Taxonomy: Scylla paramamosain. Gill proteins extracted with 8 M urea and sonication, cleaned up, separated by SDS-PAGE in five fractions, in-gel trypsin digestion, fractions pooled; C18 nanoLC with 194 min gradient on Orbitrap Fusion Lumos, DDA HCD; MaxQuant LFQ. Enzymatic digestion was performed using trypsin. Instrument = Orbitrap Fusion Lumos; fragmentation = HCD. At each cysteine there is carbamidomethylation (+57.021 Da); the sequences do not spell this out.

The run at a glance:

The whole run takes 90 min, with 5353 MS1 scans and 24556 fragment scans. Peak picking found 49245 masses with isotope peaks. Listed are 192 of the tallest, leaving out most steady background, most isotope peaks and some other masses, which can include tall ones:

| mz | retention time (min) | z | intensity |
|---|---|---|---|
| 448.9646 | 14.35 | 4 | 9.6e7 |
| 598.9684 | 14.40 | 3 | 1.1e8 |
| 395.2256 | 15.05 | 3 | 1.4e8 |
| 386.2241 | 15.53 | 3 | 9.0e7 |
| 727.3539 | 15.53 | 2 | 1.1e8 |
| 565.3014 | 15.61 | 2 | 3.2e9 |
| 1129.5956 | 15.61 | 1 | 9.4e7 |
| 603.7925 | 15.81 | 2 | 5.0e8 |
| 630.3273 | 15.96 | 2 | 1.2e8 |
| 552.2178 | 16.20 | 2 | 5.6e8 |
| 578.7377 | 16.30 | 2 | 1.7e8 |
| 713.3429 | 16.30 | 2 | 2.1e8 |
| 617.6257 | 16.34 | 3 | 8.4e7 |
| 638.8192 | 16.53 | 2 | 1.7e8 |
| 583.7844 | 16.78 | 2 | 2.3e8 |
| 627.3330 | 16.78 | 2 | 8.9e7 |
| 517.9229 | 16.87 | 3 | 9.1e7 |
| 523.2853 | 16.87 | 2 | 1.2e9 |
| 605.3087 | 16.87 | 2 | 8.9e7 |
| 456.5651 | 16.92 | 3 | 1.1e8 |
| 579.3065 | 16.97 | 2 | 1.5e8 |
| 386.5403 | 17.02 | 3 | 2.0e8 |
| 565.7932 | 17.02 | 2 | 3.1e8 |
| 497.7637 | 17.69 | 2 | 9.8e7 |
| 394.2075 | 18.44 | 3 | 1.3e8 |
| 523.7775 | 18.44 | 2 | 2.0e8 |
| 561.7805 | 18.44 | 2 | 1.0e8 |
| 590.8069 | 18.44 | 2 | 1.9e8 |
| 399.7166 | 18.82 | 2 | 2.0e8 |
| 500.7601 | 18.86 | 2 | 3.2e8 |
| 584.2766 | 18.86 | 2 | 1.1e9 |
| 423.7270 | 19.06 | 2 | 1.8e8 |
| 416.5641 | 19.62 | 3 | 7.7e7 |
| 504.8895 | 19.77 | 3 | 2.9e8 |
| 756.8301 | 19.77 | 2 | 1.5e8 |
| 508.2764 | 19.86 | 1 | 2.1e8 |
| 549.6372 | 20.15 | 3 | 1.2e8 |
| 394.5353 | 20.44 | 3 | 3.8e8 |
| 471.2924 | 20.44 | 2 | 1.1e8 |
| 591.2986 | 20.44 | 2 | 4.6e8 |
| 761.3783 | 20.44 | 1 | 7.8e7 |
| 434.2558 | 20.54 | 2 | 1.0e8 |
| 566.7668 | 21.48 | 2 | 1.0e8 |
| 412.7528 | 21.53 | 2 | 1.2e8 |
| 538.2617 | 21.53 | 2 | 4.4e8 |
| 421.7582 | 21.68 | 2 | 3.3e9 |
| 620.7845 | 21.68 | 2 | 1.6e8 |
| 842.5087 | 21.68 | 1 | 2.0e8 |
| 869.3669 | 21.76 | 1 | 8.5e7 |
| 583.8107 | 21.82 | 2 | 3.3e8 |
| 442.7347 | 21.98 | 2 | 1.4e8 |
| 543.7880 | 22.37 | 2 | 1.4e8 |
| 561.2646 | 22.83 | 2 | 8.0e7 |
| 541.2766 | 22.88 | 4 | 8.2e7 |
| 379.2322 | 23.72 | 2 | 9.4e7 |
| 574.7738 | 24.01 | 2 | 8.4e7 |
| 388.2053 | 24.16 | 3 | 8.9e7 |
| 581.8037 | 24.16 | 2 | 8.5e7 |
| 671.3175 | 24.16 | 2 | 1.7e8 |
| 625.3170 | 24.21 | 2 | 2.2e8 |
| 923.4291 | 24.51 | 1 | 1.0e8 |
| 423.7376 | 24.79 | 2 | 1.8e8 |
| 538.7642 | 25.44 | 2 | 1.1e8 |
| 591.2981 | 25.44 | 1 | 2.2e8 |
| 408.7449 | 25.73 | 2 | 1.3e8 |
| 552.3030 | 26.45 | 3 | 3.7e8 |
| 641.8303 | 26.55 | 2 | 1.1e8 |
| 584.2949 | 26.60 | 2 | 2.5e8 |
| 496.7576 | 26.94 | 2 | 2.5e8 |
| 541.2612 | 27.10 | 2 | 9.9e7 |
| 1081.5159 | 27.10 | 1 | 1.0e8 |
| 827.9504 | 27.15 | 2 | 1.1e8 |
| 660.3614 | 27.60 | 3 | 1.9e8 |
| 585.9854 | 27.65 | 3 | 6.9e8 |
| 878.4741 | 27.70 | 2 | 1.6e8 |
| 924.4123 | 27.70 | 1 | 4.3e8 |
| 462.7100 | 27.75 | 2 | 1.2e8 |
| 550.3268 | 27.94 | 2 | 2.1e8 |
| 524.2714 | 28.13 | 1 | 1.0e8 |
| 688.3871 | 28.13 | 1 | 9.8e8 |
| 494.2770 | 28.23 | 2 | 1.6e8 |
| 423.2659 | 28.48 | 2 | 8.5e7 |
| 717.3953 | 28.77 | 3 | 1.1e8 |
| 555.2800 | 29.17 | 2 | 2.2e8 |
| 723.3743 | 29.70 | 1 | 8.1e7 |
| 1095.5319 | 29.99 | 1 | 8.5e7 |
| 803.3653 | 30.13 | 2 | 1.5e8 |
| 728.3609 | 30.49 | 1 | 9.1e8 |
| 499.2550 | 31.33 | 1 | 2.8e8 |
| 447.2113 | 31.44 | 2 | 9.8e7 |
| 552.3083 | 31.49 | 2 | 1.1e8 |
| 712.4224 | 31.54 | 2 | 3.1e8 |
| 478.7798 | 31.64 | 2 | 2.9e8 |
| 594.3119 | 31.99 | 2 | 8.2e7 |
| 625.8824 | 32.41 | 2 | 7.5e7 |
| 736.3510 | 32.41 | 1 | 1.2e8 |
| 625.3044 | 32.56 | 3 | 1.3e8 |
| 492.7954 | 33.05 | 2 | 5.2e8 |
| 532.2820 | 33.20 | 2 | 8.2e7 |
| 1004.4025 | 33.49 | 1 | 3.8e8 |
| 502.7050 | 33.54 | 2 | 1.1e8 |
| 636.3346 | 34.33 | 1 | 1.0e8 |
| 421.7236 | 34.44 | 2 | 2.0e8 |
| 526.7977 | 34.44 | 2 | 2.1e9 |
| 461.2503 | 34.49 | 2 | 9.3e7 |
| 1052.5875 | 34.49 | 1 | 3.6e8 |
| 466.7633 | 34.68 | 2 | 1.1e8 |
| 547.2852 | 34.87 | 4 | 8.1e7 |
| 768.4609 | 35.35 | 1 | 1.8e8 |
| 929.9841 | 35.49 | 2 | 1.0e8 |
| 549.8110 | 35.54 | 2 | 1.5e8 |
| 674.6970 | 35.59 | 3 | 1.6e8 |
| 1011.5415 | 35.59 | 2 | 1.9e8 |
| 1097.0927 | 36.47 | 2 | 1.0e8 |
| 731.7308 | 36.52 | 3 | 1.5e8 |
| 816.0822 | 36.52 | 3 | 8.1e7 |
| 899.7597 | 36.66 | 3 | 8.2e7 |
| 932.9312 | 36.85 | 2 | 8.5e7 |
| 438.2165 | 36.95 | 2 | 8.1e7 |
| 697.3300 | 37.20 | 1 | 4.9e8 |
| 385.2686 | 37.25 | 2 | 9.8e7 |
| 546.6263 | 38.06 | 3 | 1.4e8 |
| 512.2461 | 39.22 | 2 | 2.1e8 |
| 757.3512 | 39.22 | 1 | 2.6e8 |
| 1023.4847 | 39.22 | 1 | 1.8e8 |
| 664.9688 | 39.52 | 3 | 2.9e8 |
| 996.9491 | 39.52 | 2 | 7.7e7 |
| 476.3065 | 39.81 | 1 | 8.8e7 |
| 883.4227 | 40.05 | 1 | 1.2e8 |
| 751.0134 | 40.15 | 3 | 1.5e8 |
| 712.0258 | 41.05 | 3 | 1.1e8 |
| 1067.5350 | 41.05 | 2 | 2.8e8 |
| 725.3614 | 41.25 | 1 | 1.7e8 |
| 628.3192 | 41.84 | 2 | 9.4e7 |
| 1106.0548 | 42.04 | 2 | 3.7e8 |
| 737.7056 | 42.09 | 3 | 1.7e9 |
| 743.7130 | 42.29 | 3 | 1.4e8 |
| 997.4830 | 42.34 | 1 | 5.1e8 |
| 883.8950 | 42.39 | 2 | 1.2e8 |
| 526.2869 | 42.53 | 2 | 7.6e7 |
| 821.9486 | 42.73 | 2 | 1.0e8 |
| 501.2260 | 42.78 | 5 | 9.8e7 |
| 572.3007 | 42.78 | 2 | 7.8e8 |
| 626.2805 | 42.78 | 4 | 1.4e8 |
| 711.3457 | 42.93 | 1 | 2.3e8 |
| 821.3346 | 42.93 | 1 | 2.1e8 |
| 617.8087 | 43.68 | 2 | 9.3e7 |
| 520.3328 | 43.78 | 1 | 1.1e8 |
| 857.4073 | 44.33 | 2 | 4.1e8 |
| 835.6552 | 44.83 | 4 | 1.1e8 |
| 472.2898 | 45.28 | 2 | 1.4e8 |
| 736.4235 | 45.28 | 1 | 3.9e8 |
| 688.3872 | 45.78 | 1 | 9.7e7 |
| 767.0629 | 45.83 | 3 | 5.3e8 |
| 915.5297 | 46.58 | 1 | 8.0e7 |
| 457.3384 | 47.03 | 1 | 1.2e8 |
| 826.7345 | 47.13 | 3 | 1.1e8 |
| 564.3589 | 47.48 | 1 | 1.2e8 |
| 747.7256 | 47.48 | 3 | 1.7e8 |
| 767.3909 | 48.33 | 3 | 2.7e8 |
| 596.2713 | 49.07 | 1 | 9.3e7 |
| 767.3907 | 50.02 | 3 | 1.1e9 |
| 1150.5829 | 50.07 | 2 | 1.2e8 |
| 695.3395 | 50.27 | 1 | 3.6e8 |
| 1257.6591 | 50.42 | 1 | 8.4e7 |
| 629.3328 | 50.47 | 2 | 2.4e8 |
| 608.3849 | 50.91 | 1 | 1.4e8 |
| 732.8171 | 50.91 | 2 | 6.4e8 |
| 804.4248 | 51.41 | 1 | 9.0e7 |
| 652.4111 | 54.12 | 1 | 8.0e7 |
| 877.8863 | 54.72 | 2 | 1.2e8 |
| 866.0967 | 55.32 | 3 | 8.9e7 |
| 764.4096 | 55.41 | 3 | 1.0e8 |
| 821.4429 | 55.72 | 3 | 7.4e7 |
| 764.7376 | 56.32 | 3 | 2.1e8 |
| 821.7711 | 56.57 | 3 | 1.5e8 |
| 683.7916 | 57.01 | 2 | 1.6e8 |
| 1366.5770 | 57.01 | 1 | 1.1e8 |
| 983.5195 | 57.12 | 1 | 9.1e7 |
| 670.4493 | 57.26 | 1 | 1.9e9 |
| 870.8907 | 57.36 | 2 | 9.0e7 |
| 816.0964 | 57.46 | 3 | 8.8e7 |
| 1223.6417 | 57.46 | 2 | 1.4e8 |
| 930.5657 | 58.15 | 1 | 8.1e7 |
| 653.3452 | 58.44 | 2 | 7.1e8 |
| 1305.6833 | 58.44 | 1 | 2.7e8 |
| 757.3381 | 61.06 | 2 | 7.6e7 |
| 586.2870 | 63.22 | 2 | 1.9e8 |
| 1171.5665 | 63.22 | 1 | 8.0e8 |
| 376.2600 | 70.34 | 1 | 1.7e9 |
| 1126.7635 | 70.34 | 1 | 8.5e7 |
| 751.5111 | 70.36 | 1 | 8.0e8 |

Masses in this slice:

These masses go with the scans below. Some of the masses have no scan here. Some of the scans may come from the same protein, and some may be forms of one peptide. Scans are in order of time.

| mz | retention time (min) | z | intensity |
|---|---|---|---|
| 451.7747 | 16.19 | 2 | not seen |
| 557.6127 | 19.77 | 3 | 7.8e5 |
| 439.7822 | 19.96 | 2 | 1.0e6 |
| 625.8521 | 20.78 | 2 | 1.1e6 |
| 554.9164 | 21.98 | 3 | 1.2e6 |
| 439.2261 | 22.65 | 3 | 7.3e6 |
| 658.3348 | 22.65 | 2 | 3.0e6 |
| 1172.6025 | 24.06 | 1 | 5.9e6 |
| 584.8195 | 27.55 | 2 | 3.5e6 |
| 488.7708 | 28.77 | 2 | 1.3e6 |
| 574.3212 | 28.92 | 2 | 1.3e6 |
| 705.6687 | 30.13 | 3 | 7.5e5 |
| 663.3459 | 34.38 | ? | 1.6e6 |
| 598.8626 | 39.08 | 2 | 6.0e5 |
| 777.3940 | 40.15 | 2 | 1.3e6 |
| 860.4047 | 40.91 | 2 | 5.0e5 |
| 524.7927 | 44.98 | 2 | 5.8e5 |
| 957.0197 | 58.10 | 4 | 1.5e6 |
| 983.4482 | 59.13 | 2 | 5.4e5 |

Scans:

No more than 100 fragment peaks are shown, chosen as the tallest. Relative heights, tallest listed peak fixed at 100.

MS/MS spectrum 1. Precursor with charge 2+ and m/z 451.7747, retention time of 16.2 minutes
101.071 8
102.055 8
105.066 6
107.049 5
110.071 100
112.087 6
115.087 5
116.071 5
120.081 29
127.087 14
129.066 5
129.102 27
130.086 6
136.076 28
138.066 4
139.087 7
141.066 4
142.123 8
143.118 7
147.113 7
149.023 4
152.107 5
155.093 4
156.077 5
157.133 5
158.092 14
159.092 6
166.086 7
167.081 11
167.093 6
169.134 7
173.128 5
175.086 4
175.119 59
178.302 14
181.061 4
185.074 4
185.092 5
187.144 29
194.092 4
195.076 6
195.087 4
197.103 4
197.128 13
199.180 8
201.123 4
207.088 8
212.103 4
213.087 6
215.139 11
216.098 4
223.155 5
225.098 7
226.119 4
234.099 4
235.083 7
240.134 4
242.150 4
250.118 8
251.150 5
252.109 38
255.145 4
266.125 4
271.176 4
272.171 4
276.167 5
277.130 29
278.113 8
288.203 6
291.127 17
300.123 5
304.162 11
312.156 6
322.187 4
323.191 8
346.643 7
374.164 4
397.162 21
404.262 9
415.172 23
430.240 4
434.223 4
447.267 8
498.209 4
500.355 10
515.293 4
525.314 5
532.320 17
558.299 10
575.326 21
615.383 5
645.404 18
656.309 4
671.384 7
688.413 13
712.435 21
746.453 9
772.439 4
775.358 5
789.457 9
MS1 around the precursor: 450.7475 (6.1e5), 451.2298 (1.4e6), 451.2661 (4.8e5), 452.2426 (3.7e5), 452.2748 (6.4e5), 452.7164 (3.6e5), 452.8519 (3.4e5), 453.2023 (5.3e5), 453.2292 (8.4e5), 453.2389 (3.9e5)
Fragment matches: y1 = 175.119, a2 = 187.144, y4 = 575.326, y1-NH3 = 158.092, y5 = 688.413, b2-H2O = 197.128, b2 = 215.139, y4-NH3 = 558.299, y6 = 789.457, immonium Q = 101.071, y3 = 447.267, y5-NH3 = 671.384, immonium R-NH3 = 112.087, y2 = 276.167, y3-NH3 = 430.240
Hits: {"LTIQK(carb)TR": 0.90}

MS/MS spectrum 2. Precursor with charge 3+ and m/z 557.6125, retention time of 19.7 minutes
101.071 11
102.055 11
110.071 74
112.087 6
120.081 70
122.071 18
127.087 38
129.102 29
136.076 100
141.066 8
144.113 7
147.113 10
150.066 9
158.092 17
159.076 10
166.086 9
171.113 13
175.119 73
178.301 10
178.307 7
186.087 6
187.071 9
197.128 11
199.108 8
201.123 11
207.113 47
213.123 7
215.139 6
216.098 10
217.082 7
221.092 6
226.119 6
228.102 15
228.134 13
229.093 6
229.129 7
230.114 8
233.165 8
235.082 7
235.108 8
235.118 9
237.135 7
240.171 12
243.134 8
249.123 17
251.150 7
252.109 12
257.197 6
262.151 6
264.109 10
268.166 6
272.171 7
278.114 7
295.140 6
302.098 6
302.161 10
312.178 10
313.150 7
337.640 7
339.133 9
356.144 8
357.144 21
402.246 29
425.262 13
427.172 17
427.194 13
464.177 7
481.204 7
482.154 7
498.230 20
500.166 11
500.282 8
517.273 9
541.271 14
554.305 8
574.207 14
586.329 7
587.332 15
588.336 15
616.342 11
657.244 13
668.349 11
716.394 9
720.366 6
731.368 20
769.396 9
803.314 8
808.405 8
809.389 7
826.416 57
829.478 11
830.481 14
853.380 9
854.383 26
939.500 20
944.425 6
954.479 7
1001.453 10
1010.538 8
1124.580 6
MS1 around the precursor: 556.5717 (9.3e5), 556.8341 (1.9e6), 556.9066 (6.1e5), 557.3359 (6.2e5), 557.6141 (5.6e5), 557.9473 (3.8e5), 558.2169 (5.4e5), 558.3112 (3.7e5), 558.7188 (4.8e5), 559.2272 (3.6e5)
Fragment matches: immonium Y = 136.076, immonium H = 110.071, y1 = 175.119, y7 = 826.416, a2 = 207.113, internal PTNNA = 498.230, y8 = 939.500, y1-NH3 = 158.092, y3 = 425.262, internal PTNN = 427.194, immonium E = 102.055, y5 = 668.349, y2 = 312.178, y6 = 769.396, y9 = 1010.538, b2 = 235.108, y7-H2O = 808.405, y4 = 554.305, y7-NH3 = 809.389, internal PTN = 313.150, internal PTN-H2O = 295.140, immonium R-NH3 = 112.087, y10 = 1124.580
Hits: {"AYPTNNAIGTNELHR": 0.99}

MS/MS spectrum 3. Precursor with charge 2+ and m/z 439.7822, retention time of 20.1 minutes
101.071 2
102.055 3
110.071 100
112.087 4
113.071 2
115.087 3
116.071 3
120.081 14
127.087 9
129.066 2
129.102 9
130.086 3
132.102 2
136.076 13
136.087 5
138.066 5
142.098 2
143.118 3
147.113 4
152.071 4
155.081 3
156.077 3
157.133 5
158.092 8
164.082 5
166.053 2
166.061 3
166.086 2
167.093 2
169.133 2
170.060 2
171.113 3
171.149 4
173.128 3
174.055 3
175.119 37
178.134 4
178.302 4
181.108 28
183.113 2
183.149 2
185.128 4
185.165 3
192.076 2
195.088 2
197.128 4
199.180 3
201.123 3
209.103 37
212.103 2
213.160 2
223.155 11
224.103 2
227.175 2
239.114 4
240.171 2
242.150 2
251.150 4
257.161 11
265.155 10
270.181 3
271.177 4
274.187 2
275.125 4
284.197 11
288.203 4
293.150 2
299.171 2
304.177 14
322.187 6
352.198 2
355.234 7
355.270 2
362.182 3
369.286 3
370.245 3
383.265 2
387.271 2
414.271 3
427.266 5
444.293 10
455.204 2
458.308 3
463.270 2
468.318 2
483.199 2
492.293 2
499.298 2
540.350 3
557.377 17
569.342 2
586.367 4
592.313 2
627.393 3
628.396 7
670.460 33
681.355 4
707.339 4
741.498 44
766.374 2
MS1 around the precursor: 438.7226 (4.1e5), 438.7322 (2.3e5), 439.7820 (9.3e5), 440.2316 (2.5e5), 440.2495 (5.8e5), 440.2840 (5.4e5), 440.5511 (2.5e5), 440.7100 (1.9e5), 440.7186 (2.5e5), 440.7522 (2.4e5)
Fragment matches: immonium H = 110.071, y7 = 741.498, b2 = 209.103, y1 = 175.119, y6 = 670.460, a2 = 181.108, y5 = 557.377, b3-H2O = 304.177, internal IIG = 284.197, y2-NH3 = 257.161, y4 = 444.293, y1-NH3 = 158.092, internal AIIG = 355.234, b3 = 322.187, y4-NH3 = 427.266, internal AI-CO = 157.133, immonium R-NH3 = 112.087, internal AI = 185.128, internal II-CO = 199.180, y5-NH3 = 540.350, internal IG = 171.113, internal IG-CO = 143.118, y3-NH3 = 370.245, internal GLV = 270.181, internal LV-CO = 185.165, b5 = 492.293, internal II = 227.175, y3 = 387.271, y2 = 274.187, internal LV = 213.160, internal IGLV = 383.265
Hits: {"HAIIGLVR": 0.99}

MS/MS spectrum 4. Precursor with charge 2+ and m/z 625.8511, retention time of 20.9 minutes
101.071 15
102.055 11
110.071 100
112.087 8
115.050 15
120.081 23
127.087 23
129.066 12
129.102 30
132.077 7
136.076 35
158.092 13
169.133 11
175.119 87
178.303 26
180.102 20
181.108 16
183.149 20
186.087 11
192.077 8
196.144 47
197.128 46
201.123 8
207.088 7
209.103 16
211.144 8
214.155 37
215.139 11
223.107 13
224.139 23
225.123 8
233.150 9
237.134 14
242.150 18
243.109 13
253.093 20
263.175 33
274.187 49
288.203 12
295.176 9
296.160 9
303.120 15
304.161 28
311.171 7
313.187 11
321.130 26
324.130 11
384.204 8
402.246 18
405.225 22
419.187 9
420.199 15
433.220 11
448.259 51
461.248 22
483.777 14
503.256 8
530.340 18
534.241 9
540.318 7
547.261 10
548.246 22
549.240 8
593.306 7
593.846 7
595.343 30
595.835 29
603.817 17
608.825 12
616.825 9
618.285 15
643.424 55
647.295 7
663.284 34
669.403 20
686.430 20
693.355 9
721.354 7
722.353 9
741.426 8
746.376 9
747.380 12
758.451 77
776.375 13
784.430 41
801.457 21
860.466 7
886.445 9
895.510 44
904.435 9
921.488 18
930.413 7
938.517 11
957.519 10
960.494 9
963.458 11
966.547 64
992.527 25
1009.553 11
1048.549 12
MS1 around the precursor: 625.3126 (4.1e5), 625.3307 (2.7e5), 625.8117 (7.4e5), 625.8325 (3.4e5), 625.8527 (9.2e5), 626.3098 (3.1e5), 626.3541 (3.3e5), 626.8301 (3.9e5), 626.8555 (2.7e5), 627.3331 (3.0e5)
Fragment matches: no ion series assigned
Hits: not identified

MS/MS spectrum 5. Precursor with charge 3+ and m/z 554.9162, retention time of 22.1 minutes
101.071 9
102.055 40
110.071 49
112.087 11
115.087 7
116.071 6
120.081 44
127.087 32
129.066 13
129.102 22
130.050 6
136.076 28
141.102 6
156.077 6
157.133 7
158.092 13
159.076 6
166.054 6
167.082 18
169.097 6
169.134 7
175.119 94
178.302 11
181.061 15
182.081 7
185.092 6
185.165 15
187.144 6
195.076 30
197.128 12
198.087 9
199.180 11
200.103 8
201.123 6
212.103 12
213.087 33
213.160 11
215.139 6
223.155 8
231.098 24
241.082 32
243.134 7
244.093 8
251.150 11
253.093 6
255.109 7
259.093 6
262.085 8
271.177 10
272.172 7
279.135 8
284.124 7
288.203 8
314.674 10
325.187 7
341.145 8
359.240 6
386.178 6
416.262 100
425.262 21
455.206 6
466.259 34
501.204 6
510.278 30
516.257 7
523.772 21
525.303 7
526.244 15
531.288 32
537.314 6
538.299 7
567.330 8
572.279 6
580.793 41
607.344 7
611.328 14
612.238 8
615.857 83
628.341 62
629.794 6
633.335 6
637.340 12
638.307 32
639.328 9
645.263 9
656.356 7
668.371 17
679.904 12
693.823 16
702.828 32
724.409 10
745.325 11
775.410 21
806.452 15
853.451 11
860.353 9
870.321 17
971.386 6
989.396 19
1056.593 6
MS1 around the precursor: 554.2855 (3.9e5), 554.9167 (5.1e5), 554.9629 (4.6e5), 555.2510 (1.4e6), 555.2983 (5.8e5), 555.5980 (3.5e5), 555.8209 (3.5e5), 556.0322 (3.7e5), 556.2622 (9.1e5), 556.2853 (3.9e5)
Fragment matches: y4 = 416.262, y1 = 175.119, y6 = 628.341, immonium F = 120.081, y10 2+ = 580.793, a1 = 102.055, y8 2+ = 466.259, internal PD = 213.087, y11 2+ = 638.307, y5 = 531.288, b2-H2O = 241.082, y12 2+ = 702.828, a2 = 231.098, y7 = 775.410, y9 2+ = 523.772, b7-H2O = 870.321, y12-H2O 2+ = 693.823, y1-NH3 = 158.092, internal GA = 129.066, immonium R-NH3 = 112.087, y6 2+ = 314.674, y2-NH3 = 271.177, internal GA-CO = 101.071, internal PDGA = 341.145, y2 = 288.203, internal DGA = 244.093, internal DRFP = 516.257, internal PD-CO = 185.092, y3 = 359.240, y11-NH3 2+ = 629.794, y10-NH3 2+ = 572.279, internal NDR = 386.178, b2 = 259.093, internal DNDR = 501.204
Hits: {"EEEDNDRFPDGALR": 0.99}

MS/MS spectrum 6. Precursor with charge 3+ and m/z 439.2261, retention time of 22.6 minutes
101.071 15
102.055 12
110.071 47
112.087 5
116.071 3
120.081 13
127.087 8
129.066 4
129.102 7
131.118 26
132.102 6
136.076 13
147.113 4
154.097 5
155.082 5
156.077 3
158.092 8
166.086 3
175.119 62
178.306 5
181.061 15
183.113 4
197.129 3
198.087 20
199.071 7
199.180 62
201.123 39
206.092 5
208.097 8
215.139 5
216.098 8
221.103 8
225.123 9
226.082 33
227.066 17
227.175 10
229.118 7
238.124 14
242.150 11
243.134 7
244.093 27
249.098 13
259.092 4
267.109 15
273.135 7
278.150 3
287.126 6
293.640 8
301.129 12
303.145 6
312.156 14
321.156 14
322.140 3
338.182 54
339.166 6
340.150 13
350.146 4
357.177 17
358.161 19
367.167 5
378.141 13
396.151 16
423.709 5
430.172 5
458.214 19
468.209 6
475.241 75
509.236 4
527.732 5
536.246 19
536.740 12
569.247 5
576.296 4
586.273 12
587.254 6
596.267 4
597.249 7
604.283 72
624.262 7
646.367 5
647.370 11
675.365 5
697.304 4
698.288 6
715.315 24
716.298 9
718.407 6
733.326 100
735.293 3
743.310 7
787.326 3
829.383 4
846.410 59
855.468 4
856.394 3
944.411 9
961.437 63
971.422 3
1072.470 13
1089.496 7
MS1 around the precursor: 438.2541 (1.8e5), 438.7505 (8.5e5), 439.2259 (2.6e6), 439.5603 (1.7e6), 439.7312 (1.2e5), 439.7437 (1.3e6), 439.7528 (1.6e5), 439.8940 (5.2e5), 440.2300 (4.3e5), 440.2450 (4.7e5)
Fragment matches: y5 = 733.326, y3 = 475.241, y4 = 604.283, y7 = 961.437, a2 = 199.180, y1 = 175.119, y6 = 846.410, y2 = 338.182, immonium H = 110.071, internal DI-CO = 201.123, internal QD = 244.093, y5-H2O = 715.315, y3-NH3 = 458.214, y8-H2O 2+ = 536.246, y5-H2O 2+ = 358.161, internal LQD = 357.177, internal EEH = 396.151, immonium Q = 101.071, internal EH = 267.109, y2-NH3 = 321.156, y3 2+ = 238.124, internal EEH-H2O = 378.141, internal EH-H2O = 249.098, y8-NH3 = 1072.470, immonium Y = 136.076, y4-H2O = 586.273, y8-NH3 2+ = 536.740, internal HY = 301.129, immonium E = 102.055, internal LQ = 242.150, b2 = 227.175, internal IE-H2O = 225.123, y7-NH3 = 944.411, y5-NH3 = 716.298, y1-NH3 = 158.092, y4-H2O 2+ = 293.640, internal QD-CO = 216.098, internal HY-CO = 273.135, internal DI = 229.118, internal IE = 243.134, y8 = 1089.496, y4-NH3 = 587.254, internal EHY = 430.172, internal IE-CO = 215.139, immonium R-NH3 = 112.087, y6 2+ = 423.709, y5 2+ = 367.167, internal IEEH = 509.236, internal EE = 259.092, y6-NH3 = 829.383
Hits: {"ILQDIEEHYR": 0.99}

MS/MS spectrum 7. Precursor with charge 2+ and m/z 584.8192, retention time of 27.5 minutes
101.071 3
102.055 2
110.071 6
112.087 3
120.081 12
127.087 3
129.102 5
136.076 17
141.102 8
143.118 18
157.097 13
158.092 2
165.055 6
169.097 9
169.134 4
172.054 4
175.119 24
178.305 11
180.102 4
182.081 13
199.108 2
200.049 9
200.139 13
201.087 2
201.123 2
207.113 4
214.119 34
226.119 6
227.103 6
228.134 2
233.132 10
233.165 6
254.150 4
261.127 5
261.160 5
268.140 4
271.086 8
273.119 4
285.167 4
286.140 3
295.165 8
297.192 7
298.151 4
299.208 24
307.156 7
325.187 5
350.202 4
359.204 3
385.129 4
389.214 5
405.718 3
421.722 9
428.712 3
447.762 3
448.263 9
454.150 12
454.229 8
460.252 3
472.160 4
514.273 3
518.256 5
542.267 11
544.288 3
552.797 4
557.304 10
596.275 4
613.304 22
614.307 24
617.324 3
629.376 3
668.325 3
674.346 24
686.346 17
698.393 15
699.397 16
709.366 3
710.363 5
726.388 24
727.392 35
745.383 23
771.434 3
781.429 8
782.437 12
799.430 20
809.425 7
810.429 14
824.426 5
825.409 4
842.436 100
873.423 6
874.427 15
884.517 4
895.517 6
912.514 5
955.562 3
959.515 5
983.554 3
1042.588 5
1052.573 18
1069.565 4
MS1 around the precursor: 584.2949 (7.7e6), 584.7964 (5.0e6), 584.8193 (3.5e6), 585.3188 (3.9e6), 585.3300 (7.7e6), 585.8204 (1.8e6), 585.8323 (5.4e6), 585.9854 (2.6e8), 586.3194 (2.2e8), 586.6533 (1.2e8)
Fragment matches: y8 = 842.436, b3 = 214.119, y1 = 175.119, y6 = 674.346, y7 = 745.383, b2 = 157.097, y8 2+ = 421.722, internal PAGVE = 454.229, internal PAG = 226.119, y8-H2O = 824.426, y3 = 389.214, y4 = 518.256, internal GGIP = 325.187, a2 = 129.102, y8-NH3 = 825.409, y11 = 1069.565, y2-NH3 = 273.119, internal GVE = 286.140, immonium R-NH3 = 112.087, y5 = 617.324, immonium E = 102.055, internal GGI = 228.134, y1-NH3 = 158.092
Hits: {"VGGIPAGVEVDR": 0.99}

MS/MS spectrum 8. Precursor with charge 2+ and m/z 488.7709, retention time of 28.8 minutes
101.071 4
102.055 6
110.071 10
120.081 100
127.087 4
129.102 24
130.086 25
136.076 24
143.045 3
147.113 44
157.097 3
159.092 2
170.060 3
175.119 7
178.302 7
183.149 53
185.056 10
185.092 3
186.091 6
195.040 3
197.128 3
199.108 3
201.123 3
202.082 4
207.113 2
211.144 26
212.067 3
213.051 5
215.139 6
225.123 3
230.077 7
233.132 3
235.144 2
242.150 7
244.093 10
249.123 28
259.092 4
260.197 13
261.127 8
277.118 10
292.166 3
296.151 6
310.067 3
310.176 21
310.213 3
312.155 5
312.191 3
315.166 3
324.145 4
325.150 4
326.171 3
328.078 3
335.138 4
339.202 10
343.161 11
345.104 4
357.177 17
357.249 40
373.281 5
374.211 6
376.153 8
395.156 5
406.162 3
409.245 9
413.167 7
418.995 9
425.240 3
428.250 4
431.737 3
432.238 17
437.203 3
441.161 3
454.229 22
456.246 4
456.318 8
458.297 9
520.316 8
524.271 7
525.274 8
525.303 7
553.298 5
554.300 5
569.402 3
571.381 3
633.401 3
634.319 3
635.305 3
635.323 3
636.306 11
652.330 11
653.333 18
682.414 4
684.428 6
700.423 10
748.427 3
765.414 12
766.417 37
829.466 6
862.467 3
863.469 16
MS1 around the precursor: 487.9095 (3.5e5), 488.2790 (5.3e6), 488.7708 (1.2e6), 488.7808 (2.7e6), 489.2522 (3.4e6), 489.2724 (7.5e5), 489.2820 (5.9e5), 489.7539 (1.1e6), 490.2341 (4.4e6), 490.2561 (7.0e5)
Fragment matches: immonium F = 120.081, y1 = 147.113, y3 = 357.249, a2 = 249.123, y1-NH3 = 130.086, y1-H2O = 129.102, y2 = 260.197, b2 = 277.118, y6 = 700.423, y4 = 458.297, y7 = 829.466, immonium E = 102.055, y6-H2O = 682.414, internal LTP = 312.191, y5 = 571.381, b3 = 406.162
Hits: {"FEELTPIK": 0.99}

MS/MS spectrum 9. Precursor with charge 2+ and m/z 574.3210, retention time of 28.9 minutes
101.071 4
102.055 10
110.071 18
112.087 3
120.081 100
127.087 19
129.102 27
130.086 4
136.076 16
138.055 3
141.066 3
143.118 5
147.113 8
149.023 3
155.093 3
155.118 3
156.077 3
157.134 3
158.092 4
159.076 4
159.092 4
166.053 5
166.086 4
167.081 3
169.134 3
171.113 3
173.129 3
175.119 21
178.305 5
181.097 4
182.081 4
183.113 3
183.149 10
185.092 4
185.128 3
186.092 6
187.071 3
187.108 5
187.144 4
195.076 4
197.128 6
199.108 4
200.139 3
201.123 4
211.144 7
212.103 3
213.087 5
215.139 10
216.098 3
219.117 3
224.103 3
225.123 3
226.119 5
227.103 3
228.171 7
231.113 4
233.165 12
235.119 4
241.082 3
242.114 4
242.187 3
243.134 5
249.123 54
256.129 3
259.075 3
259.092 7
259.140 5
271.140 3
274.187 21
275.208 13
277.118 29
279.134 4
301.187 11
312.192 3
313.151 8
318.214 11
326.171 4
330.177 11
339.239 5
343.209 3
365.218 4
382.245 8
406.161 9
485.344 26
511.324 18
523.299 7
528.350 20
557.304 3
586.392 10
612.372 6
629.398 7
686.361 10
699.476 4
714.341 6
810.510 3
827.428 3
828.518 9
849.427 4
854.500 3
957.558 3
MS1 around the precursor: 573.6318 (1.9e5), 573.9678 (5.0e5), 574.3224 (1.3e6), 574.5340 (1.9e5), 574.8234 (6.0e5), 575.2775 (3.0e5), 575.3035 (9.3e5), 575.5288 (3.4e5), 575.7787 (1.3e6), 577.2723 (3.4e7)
Compared with scan 8, the neutral mass is about 171.10 Da heavier. The peaks in common include that scan's b2, b3 and y1. Shifted by that mass: that scan's y3 to 528.350 (y4 here), y4 to 629.398 (y5 here).
Fragment matches: immonium F = 120.081, a2 = 249.123, b2 = 277.118, y1-H2O = 129.102, y4 = 528.350, y4-NH3 = 511.324, y2-NH3 = 301.187, y2 = 318.214, immonium E = 102.055, b3 = 406.161, y1 = 147.113, internal PIK(carb) = 382.245, y5 = 629.398, y5-NH3 = 612.372, y1-NH3 = 130.086, y7-NH3 = 854.500, internal LTP = 312.192
Hits: {"FEELTPIK(carb)K": 0.70, "(carb)-FEELTPIKK": 0.20}
Same sequence; the site is what is uncertain.

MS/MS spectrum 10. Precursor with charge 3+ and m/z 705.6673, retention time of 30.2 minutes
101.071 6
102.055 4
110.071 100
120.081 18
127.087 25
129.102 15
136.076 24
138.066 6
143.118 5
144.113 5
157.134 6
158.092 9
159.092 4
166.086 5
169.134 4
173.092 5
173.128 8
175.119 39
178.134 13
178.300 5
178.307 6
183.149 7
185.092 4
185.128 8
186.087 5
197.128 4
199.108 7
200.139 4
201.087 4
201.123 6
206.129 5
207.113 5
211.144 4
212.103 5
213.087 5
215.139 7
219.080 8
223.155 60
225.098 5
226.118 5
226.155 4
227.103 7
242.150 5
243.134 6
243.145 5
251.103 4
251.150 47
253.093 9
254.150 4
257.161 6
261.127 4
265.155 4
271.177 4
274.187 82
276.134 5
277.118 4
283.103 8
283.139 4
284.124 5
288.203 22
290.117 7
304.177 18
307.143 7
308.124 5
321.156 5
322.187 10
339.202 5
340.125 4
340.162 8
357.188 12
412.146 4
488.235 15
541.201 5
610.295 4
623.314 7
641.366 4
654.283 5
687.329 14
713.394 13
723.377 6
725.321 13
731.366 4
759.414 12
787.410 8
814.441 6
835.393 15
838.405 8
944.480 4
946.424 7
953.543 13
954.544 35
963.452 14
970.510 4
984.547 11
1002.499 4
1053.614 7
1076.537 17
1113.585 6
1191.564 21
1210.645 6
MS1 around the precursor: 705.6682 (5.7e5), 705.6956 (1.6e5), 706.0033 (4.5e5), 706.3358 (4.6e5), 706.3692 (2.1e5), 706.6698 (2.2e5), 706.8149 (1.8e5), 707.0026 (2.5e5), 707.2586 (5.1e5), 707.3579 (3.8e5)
Fragment matches: immonium H = 110.071, y2 = 274.187, a2 = 223.155, b2 = 251.150, y1 = 175.119, y10-CH4SO = 1191.564, b3-H2O = 304.177, immonium F = 120.081, y9-CH4SO = 1076.537, y7-CH4SO = 835.393, b10 2+ = 488.235, y8-CH4SO = 963.452, b3 = 322.187, y1-NH3 = 158.092, y5 = 623.314, b8 = 723.377, y2-NH3 = 257.161, immonium Q = 101.071, internal ALG = 242.150, internal SHD = 340.125, immonium E = 102.055
Hits: {"HLALGSGSHDLQEM(ox)FSDVR": 0.65}

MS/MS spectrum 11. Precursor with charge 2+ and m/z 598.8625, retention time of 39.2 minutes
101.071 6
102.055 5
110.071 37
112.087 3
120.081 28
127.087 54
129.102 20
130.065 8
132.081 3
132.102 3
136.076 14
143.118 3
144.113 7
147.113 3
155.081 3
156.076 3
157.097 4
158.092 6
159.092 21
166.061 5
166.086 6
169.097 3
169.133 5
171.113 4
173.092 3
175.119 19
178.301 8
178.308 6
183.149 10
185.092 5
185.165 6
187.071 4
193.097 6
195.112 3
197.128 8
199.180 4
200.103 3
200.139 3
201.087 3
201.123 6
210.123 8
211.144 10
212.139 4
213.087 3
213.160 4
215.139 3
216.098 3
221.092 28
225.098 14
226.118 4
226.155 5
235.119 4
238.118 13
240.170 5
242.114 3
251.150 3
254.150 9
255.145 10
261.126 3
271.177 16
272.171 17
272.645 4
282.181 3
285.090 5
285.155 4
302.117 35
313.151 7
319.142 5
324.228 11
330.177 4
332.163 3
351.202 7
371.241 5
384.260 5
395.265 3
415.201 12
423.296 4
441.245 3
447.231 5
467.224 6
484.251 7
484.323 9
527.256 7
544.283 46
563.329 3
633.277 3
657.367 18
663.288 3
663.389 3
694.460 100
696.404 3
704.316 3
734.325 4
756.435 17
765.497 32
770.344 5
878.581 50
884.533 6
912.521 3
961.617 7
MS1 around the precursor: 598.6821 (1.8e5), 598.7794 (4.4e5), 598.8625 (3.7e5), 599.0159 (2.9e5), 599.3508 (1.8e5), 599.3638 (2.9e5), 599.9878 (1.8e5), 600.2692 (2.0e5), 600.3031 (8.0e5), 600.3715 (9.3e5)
Fragment matches: y6 = 694.460, y8 = 878.581, b2-NH3 = 302.117, y7 = 765.497, y1 = 175.119, y2 = 272.171, b3-NH3 = 415.201, internal PIL = 324.228, y2-NH3 = 255.145, y4 = 484.323, y9-CH4SO = 961.617, a1 = 144.113, y1-NH3 = 158.092, b2 = 319.142, y3 = 371.241, internal PILV = 423.296, internal M(ox)LA = 332.163, immonium R-NH3 = 112.087, internal LAP = 282.181, internal LAPI = 395.265
Hits: {"K(carb)M(ox)LAPILVPR": 0.85}

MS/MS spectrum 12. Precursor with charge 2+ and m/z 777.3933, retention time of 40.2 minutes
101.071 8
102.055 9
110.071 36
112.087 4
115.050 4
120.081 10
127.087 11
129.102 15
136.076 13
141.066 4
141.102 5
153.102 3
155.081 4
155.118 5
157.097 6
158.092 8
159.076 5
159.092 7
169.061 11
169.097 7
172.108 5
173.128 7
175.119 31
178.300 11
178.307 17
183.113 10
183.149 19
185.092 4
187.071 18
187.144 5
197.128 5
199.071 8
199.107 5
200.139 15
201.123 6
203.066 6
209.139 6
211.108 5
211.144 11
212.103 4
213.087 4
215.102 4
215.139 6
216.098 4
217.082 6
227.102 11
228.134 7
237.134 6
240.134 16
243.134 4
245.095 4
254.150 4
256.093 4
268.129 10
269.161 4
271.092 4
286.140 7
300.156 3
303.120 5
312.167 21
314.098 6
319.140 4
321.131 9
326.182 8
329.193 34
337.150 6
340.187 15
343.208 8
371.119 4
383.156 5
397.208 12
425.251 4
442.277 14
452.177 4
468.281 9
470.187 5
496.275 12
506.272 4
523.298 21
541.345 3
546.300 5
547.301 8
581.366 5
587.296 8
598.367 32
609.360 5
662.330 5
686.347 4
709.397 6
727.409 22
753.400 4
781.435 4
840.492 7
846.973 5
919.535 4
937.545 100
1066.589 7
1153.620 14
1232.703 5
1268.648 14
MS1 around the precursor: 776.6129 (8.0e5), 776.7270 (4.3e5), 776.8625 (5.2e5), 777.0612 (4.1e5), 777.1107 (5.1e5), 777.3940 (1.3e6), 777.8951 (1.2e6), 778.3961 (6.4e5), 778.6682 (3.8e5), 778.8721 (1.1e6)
Fragment matches: y9 = 937.545, y3 = 329.193, y6 = 598.367, y1 = 175.119, y7 = 727.409, y3-NH3 = 312.167, internal PI-CO = 183.149, b2 = 187.071, internal GV-CO = 129.102, internal EPI = 340.187, y4 = 442.277, y12 = 1268.648, y11 = 1153.620, internal PIEG = 397.208, internal PIEGV = 496.275, internal PG-CO = 127.087, internal PI = 211.144, b2-H2O = 169.061, internal EP = 227.102, b3-H2O = 268.129, a1 = 102.055, internal SE-H2O = 199.071, y1-NH3 = 158.092, b3 = 286.140, y10 = 1066.589, y8 = 840.492, internal DS = 203.066, y7-H2O = 709.397, internal SE = 217.082, internal GV = 157.097, internal IE-CO = 215.139, internal EP-CO = 199.107, internal PIEGVL = 609.360, b5-H2O = 470.187, a2 = 159.076, b4-H2O = 383.156, internal IE = 243.134, internal PG = 155.081, y4-NH3 = 425.251, internal VD = 215.102, immonium R-NH3 = 112.087, y9-H2O = 919.535, internal IEG = 300.156, y5 = 541.345
Hits: {"EGVDSEPIEGVLPGR": 0.99}

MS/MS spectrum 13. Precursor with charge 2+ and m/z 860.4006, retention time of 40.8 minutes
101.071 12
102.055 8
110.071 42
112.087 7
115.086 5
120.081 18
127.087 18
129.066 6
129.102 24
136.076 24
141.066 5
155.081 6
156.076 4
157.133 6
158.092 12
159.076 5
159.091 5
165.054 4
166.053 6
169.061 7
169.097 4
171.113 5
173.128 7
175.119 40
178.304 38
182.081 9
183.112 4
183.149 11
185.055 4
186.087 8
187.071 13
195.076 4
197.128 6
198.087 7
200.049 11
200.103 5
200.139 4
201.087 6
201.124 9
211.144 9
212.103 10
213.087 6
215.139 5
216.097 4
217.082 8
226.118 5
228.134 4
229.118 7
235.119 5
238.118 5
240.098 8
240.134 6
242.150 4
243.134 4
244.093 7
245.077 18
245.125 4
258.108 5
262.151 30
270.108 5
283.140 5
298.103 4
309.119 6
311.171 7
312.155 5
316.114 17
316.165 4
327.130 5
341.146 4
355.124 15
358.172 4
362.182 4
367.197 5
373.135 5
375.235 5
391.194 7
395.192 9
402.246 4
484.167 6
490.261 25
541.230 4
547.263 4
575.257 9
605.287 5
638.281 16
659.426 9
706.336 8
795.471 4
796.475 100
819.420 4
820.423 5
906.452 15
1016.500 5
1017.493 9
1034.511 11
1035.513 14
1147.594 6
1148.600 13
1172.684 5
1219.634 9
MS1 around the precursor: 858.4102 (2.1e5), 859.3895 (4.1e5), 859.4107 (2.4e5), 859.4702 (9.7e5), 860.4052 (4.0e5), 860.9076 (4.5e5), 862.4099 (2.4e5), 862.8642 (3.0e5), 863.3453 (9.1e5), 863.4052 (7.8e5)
Fragment matches: y1 = 175.119, y2 = 262.151, y4 = 490.261, internal ADE = 316.114, y8 = 906.452, b4-H2O = 355.124, y9 iso1 = 1035.513, b2 = 187.071, immonium Q = 101.071, y1-NH3 = 158.092, y9 = 1034.511, y9-NH3 = 1017.493, b3-H2O = 240.098, a1 = 102.055, y6 = 706.336, immonium R-NH3 = 112.087, y3 = 391.194, b2-H2O = 169.061, internal GAD = 244.093, y10 = 1147.594, b5-H2O = 484.167, y9-H2O = 1016.500, b3 = 258.108, b4 = 373.135, a2 = 159.076, y5 = 605.287, y2-NH3 = 245.125, internal ADE-H2O = 298.103, y7 = 819.420
Hits: {"EGADEAIQSITDVESR": 0.90}

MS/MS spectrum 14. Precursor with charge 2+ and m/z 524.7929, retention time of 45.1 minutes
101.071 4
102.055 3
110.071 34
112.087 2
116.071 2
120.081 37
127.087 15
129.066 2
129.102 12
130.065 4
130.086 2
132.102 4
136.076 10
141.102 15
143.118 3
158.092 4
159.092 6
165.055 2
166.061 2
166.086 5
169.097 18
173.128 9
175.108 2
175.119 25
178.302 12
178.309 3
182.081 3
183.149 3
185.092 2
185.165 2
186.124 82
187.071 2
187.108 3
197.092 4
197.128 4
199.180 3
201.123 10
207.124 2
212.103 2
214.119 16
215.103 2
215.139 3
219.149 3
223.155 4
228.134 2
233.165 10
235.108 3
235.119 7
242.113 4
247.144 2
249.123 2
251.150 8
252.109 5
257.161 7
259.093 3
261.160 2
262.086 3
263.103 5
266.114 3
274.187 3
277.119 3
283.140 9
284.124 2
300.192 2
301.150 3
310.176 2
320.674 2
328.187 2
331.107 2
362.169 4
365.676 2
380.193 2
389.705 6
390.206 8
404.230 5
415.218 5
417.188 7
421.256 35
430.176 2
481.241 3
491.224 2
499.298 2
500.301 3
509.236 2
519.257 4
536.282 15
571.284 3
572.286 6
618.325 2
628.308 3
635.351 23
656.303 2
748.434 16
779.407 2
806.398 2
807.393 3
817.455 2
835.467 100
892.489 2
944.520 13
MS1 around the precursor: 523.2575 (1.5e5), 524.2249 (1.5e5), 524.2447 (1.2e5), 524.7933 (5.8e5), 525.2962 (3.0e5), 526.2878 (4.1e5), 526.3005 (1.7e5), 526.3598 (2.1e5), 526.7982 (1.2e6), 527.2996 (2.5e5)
Fragment matches: y7 = 835.467, a2 = 186.124, immonium F = 120.081, y3 = 421.256, y1 = 175.119, y5 = 635.351, internal VS-H2O = 169.097, y6 = 748.434, b2 = 214.119, y4 = 536.282, internal SL = 201.123, internal SL-CO = 173.128, b3-H2O = 283.140, y2-NH3 = 257.161, internal DF = 263.103, internal SLVD = 415.218, y3-NH3 = 404.230, internal VDF = 362.169, b2-NH3 = 197.092, y4-NH3 = 519.257, y1-NH3 = 158.092, internal VS = 187.108, internal FV-CO = 219.149, b3 = 301.150, y2 = 274.187, internal DF-CO = 235.108, y7-H2O = 817.455, y5-NH3 = 618.325, internal VSL = 300.192, b3-NH3 = 284.124, immonium R-NH3 = 112.087, internal LVD = 328.187, internal FV = 247.144, internal VD = 215.103
Hits: {"NVSLVDFVR": 0.99}

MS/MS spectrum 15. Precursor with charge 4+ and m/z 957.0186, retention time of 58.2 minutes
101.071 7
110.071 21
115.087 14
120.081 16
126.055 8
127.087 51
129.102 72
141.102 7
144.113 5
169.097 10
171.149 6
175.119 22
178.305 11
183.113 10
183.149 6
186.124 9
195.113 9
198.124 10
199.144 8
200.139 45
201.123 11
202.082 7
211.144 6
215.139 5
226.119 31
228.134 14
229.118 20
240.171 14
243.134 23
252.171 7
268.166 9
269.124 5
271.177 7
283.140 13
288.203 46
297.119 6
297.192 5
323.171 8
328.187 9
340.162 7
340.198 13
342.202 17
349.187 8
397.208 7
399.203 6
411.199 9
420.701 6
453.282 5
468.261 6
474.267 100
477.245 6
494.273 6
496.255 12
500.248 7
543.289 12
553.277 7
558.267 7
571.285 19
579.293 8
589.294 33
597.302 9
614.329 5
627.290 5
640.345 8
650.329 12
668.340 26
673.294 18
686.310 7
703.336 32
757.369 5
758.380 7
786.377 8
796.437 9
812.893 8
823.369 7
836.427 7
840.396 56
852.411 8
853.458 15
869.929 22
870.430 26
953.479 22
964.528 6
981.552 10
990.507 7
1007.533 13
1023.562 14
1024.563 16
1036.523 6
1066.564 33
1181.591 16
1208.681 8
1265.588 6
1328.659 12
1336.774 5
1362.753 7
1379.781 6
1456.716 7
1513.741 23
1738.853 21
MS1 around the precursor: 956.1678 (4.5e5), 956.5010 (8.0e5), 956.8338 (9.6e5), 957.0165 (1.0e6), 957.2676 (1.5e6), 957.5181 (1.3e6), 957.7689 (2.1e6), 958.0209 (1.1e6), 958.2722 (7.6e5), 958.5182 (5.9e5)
Fragment matches: no ion series assigned
Hits: unknown

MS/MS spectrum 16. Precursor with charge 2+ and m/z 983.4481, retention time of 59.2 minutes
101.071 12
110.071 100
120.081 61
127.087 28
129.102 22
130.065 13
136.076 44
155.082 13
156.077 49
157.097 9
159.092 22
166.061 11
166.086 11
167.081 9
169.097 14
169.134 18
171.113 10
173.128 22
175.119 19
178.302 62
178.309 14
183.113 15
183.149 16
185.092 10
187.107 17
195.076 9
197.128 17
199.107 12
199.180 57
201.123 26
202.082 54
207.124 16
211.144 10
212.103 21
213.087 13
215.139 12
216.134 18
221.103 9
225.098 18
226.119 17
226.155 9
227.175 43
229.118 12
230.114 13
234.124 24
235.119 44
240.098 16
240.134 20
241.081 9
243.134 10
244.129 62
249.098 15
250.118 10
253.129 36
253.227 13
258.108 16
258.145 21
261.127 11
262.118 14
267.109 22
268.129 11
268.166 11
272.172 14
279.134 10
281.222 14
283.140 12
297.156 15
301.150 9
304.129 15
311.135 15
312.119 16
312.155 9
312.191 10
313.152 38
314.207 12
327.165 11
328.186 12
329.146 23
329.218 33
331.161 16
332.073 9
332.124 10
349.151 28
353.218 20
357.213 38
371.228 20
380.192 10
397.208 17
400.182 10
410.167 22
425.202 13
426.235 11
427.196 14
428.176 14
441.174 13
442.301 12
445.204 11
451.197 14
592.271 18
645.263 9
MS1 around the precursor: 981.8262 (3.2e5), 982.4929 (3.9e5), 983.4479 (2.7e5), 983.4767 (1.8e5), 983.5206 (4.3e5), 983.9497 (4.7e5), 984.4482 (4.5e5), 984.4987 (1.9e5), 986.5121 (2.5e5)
Fragment matches: no ion series assigned
Hits: unidentified

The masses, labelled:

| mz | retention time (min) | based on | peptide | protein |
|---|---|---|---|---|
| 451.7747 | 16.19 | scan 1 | LTIQK(carb)TR | Laminin subunit alpha (A0AAW0TGI6) |
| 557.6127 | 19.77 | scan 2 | AYPTNNAIGTNELHR | glutaminyl-peptide cyclotransferase (A0AAW0T098) |
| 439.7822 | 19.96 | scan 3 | HAIIGLVR | 15-hydroxyprostaglandin dehydrogenase [NAD(+)] (A0AAW0U176) |
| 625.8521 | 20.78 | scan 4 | unlabelled | - |
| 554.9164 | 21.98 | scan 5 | EEEDNDRFPDGALR | Nucleoside phosphorylase domain-containing protein (A0AAW0TY48) |
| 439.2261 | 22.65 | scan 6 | ILQDIEEHYR | Eukaryotic initiation factor 4A (A0AAW0U6S6) |
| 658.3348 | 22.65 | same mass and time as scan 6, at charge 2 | ILQDIEEHYR | Eukaryotic initiation factor 4A (A0AAW0U6S6) |
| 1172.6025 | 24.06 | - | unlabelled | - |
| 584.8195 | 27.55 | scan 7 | VGGIPAGVEVDR | Laminin subunit alpha (A0AAW0TGI6) |
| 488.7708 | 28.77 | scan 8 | FEELTPIK | Glutathione S-transferase (A0AAW0T3I6) |
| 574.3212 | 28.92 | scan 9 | FEELTPIK(carb)K (site uncertain) | Glutathione S-transferase (A0AAW0T3I6) |
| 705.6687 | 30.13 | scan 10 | HLALGSGSHDLQEM(ox)FSDVR (uncertain) | Nucleoside phosphorylase domain-containing protein (A0AAW0TY48), if the peptide is right |
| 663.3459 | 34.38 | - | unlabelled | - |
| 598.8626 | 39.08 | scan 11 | K(carb)M(ox)LAPILVPR | glutaminyl-peptide cyclotransferase (A0AAW0T098) |
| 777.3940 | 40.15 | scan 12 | EGVDSEPIEGVLPGR | Laminin subunit alpha (A0AAW0TGI6) |
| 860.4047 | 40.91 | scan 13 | EGADEAIQSITDVESR | Laminin subunit alpha (A0AAW0TGI6) |
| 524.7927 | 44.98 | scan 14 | NVSLVDFVR | Alcohol acetyltransferase (A0AAW0U008) |
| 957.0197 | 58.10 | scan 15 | unlabelled | - |
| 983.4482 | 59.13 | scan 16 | unlabelled | - |

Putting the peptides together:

- Scans 1, 7, 12 and 13: 4 peptides of Laminin subunit alpha (O3P69_010835, A0AAW0TGI6). These scans cover residues 2591-2606, 2675-2681, 2804-2818 and 2833-2844 of its 3695 residues.
- Scans 2 and 11: 2 peptides of glutaminyl-peptide cyclotransferase (O3P69_008125, A0AAW0T098). These scans cover residues 79-88 and 359-373 of its 495 residues.
- Scans 8 and 9: 2 peptides of Glutathione S-transferase (O3P69_015241, A0AAW0T3I6). These scans cover residues 187-195 of its 217 residues.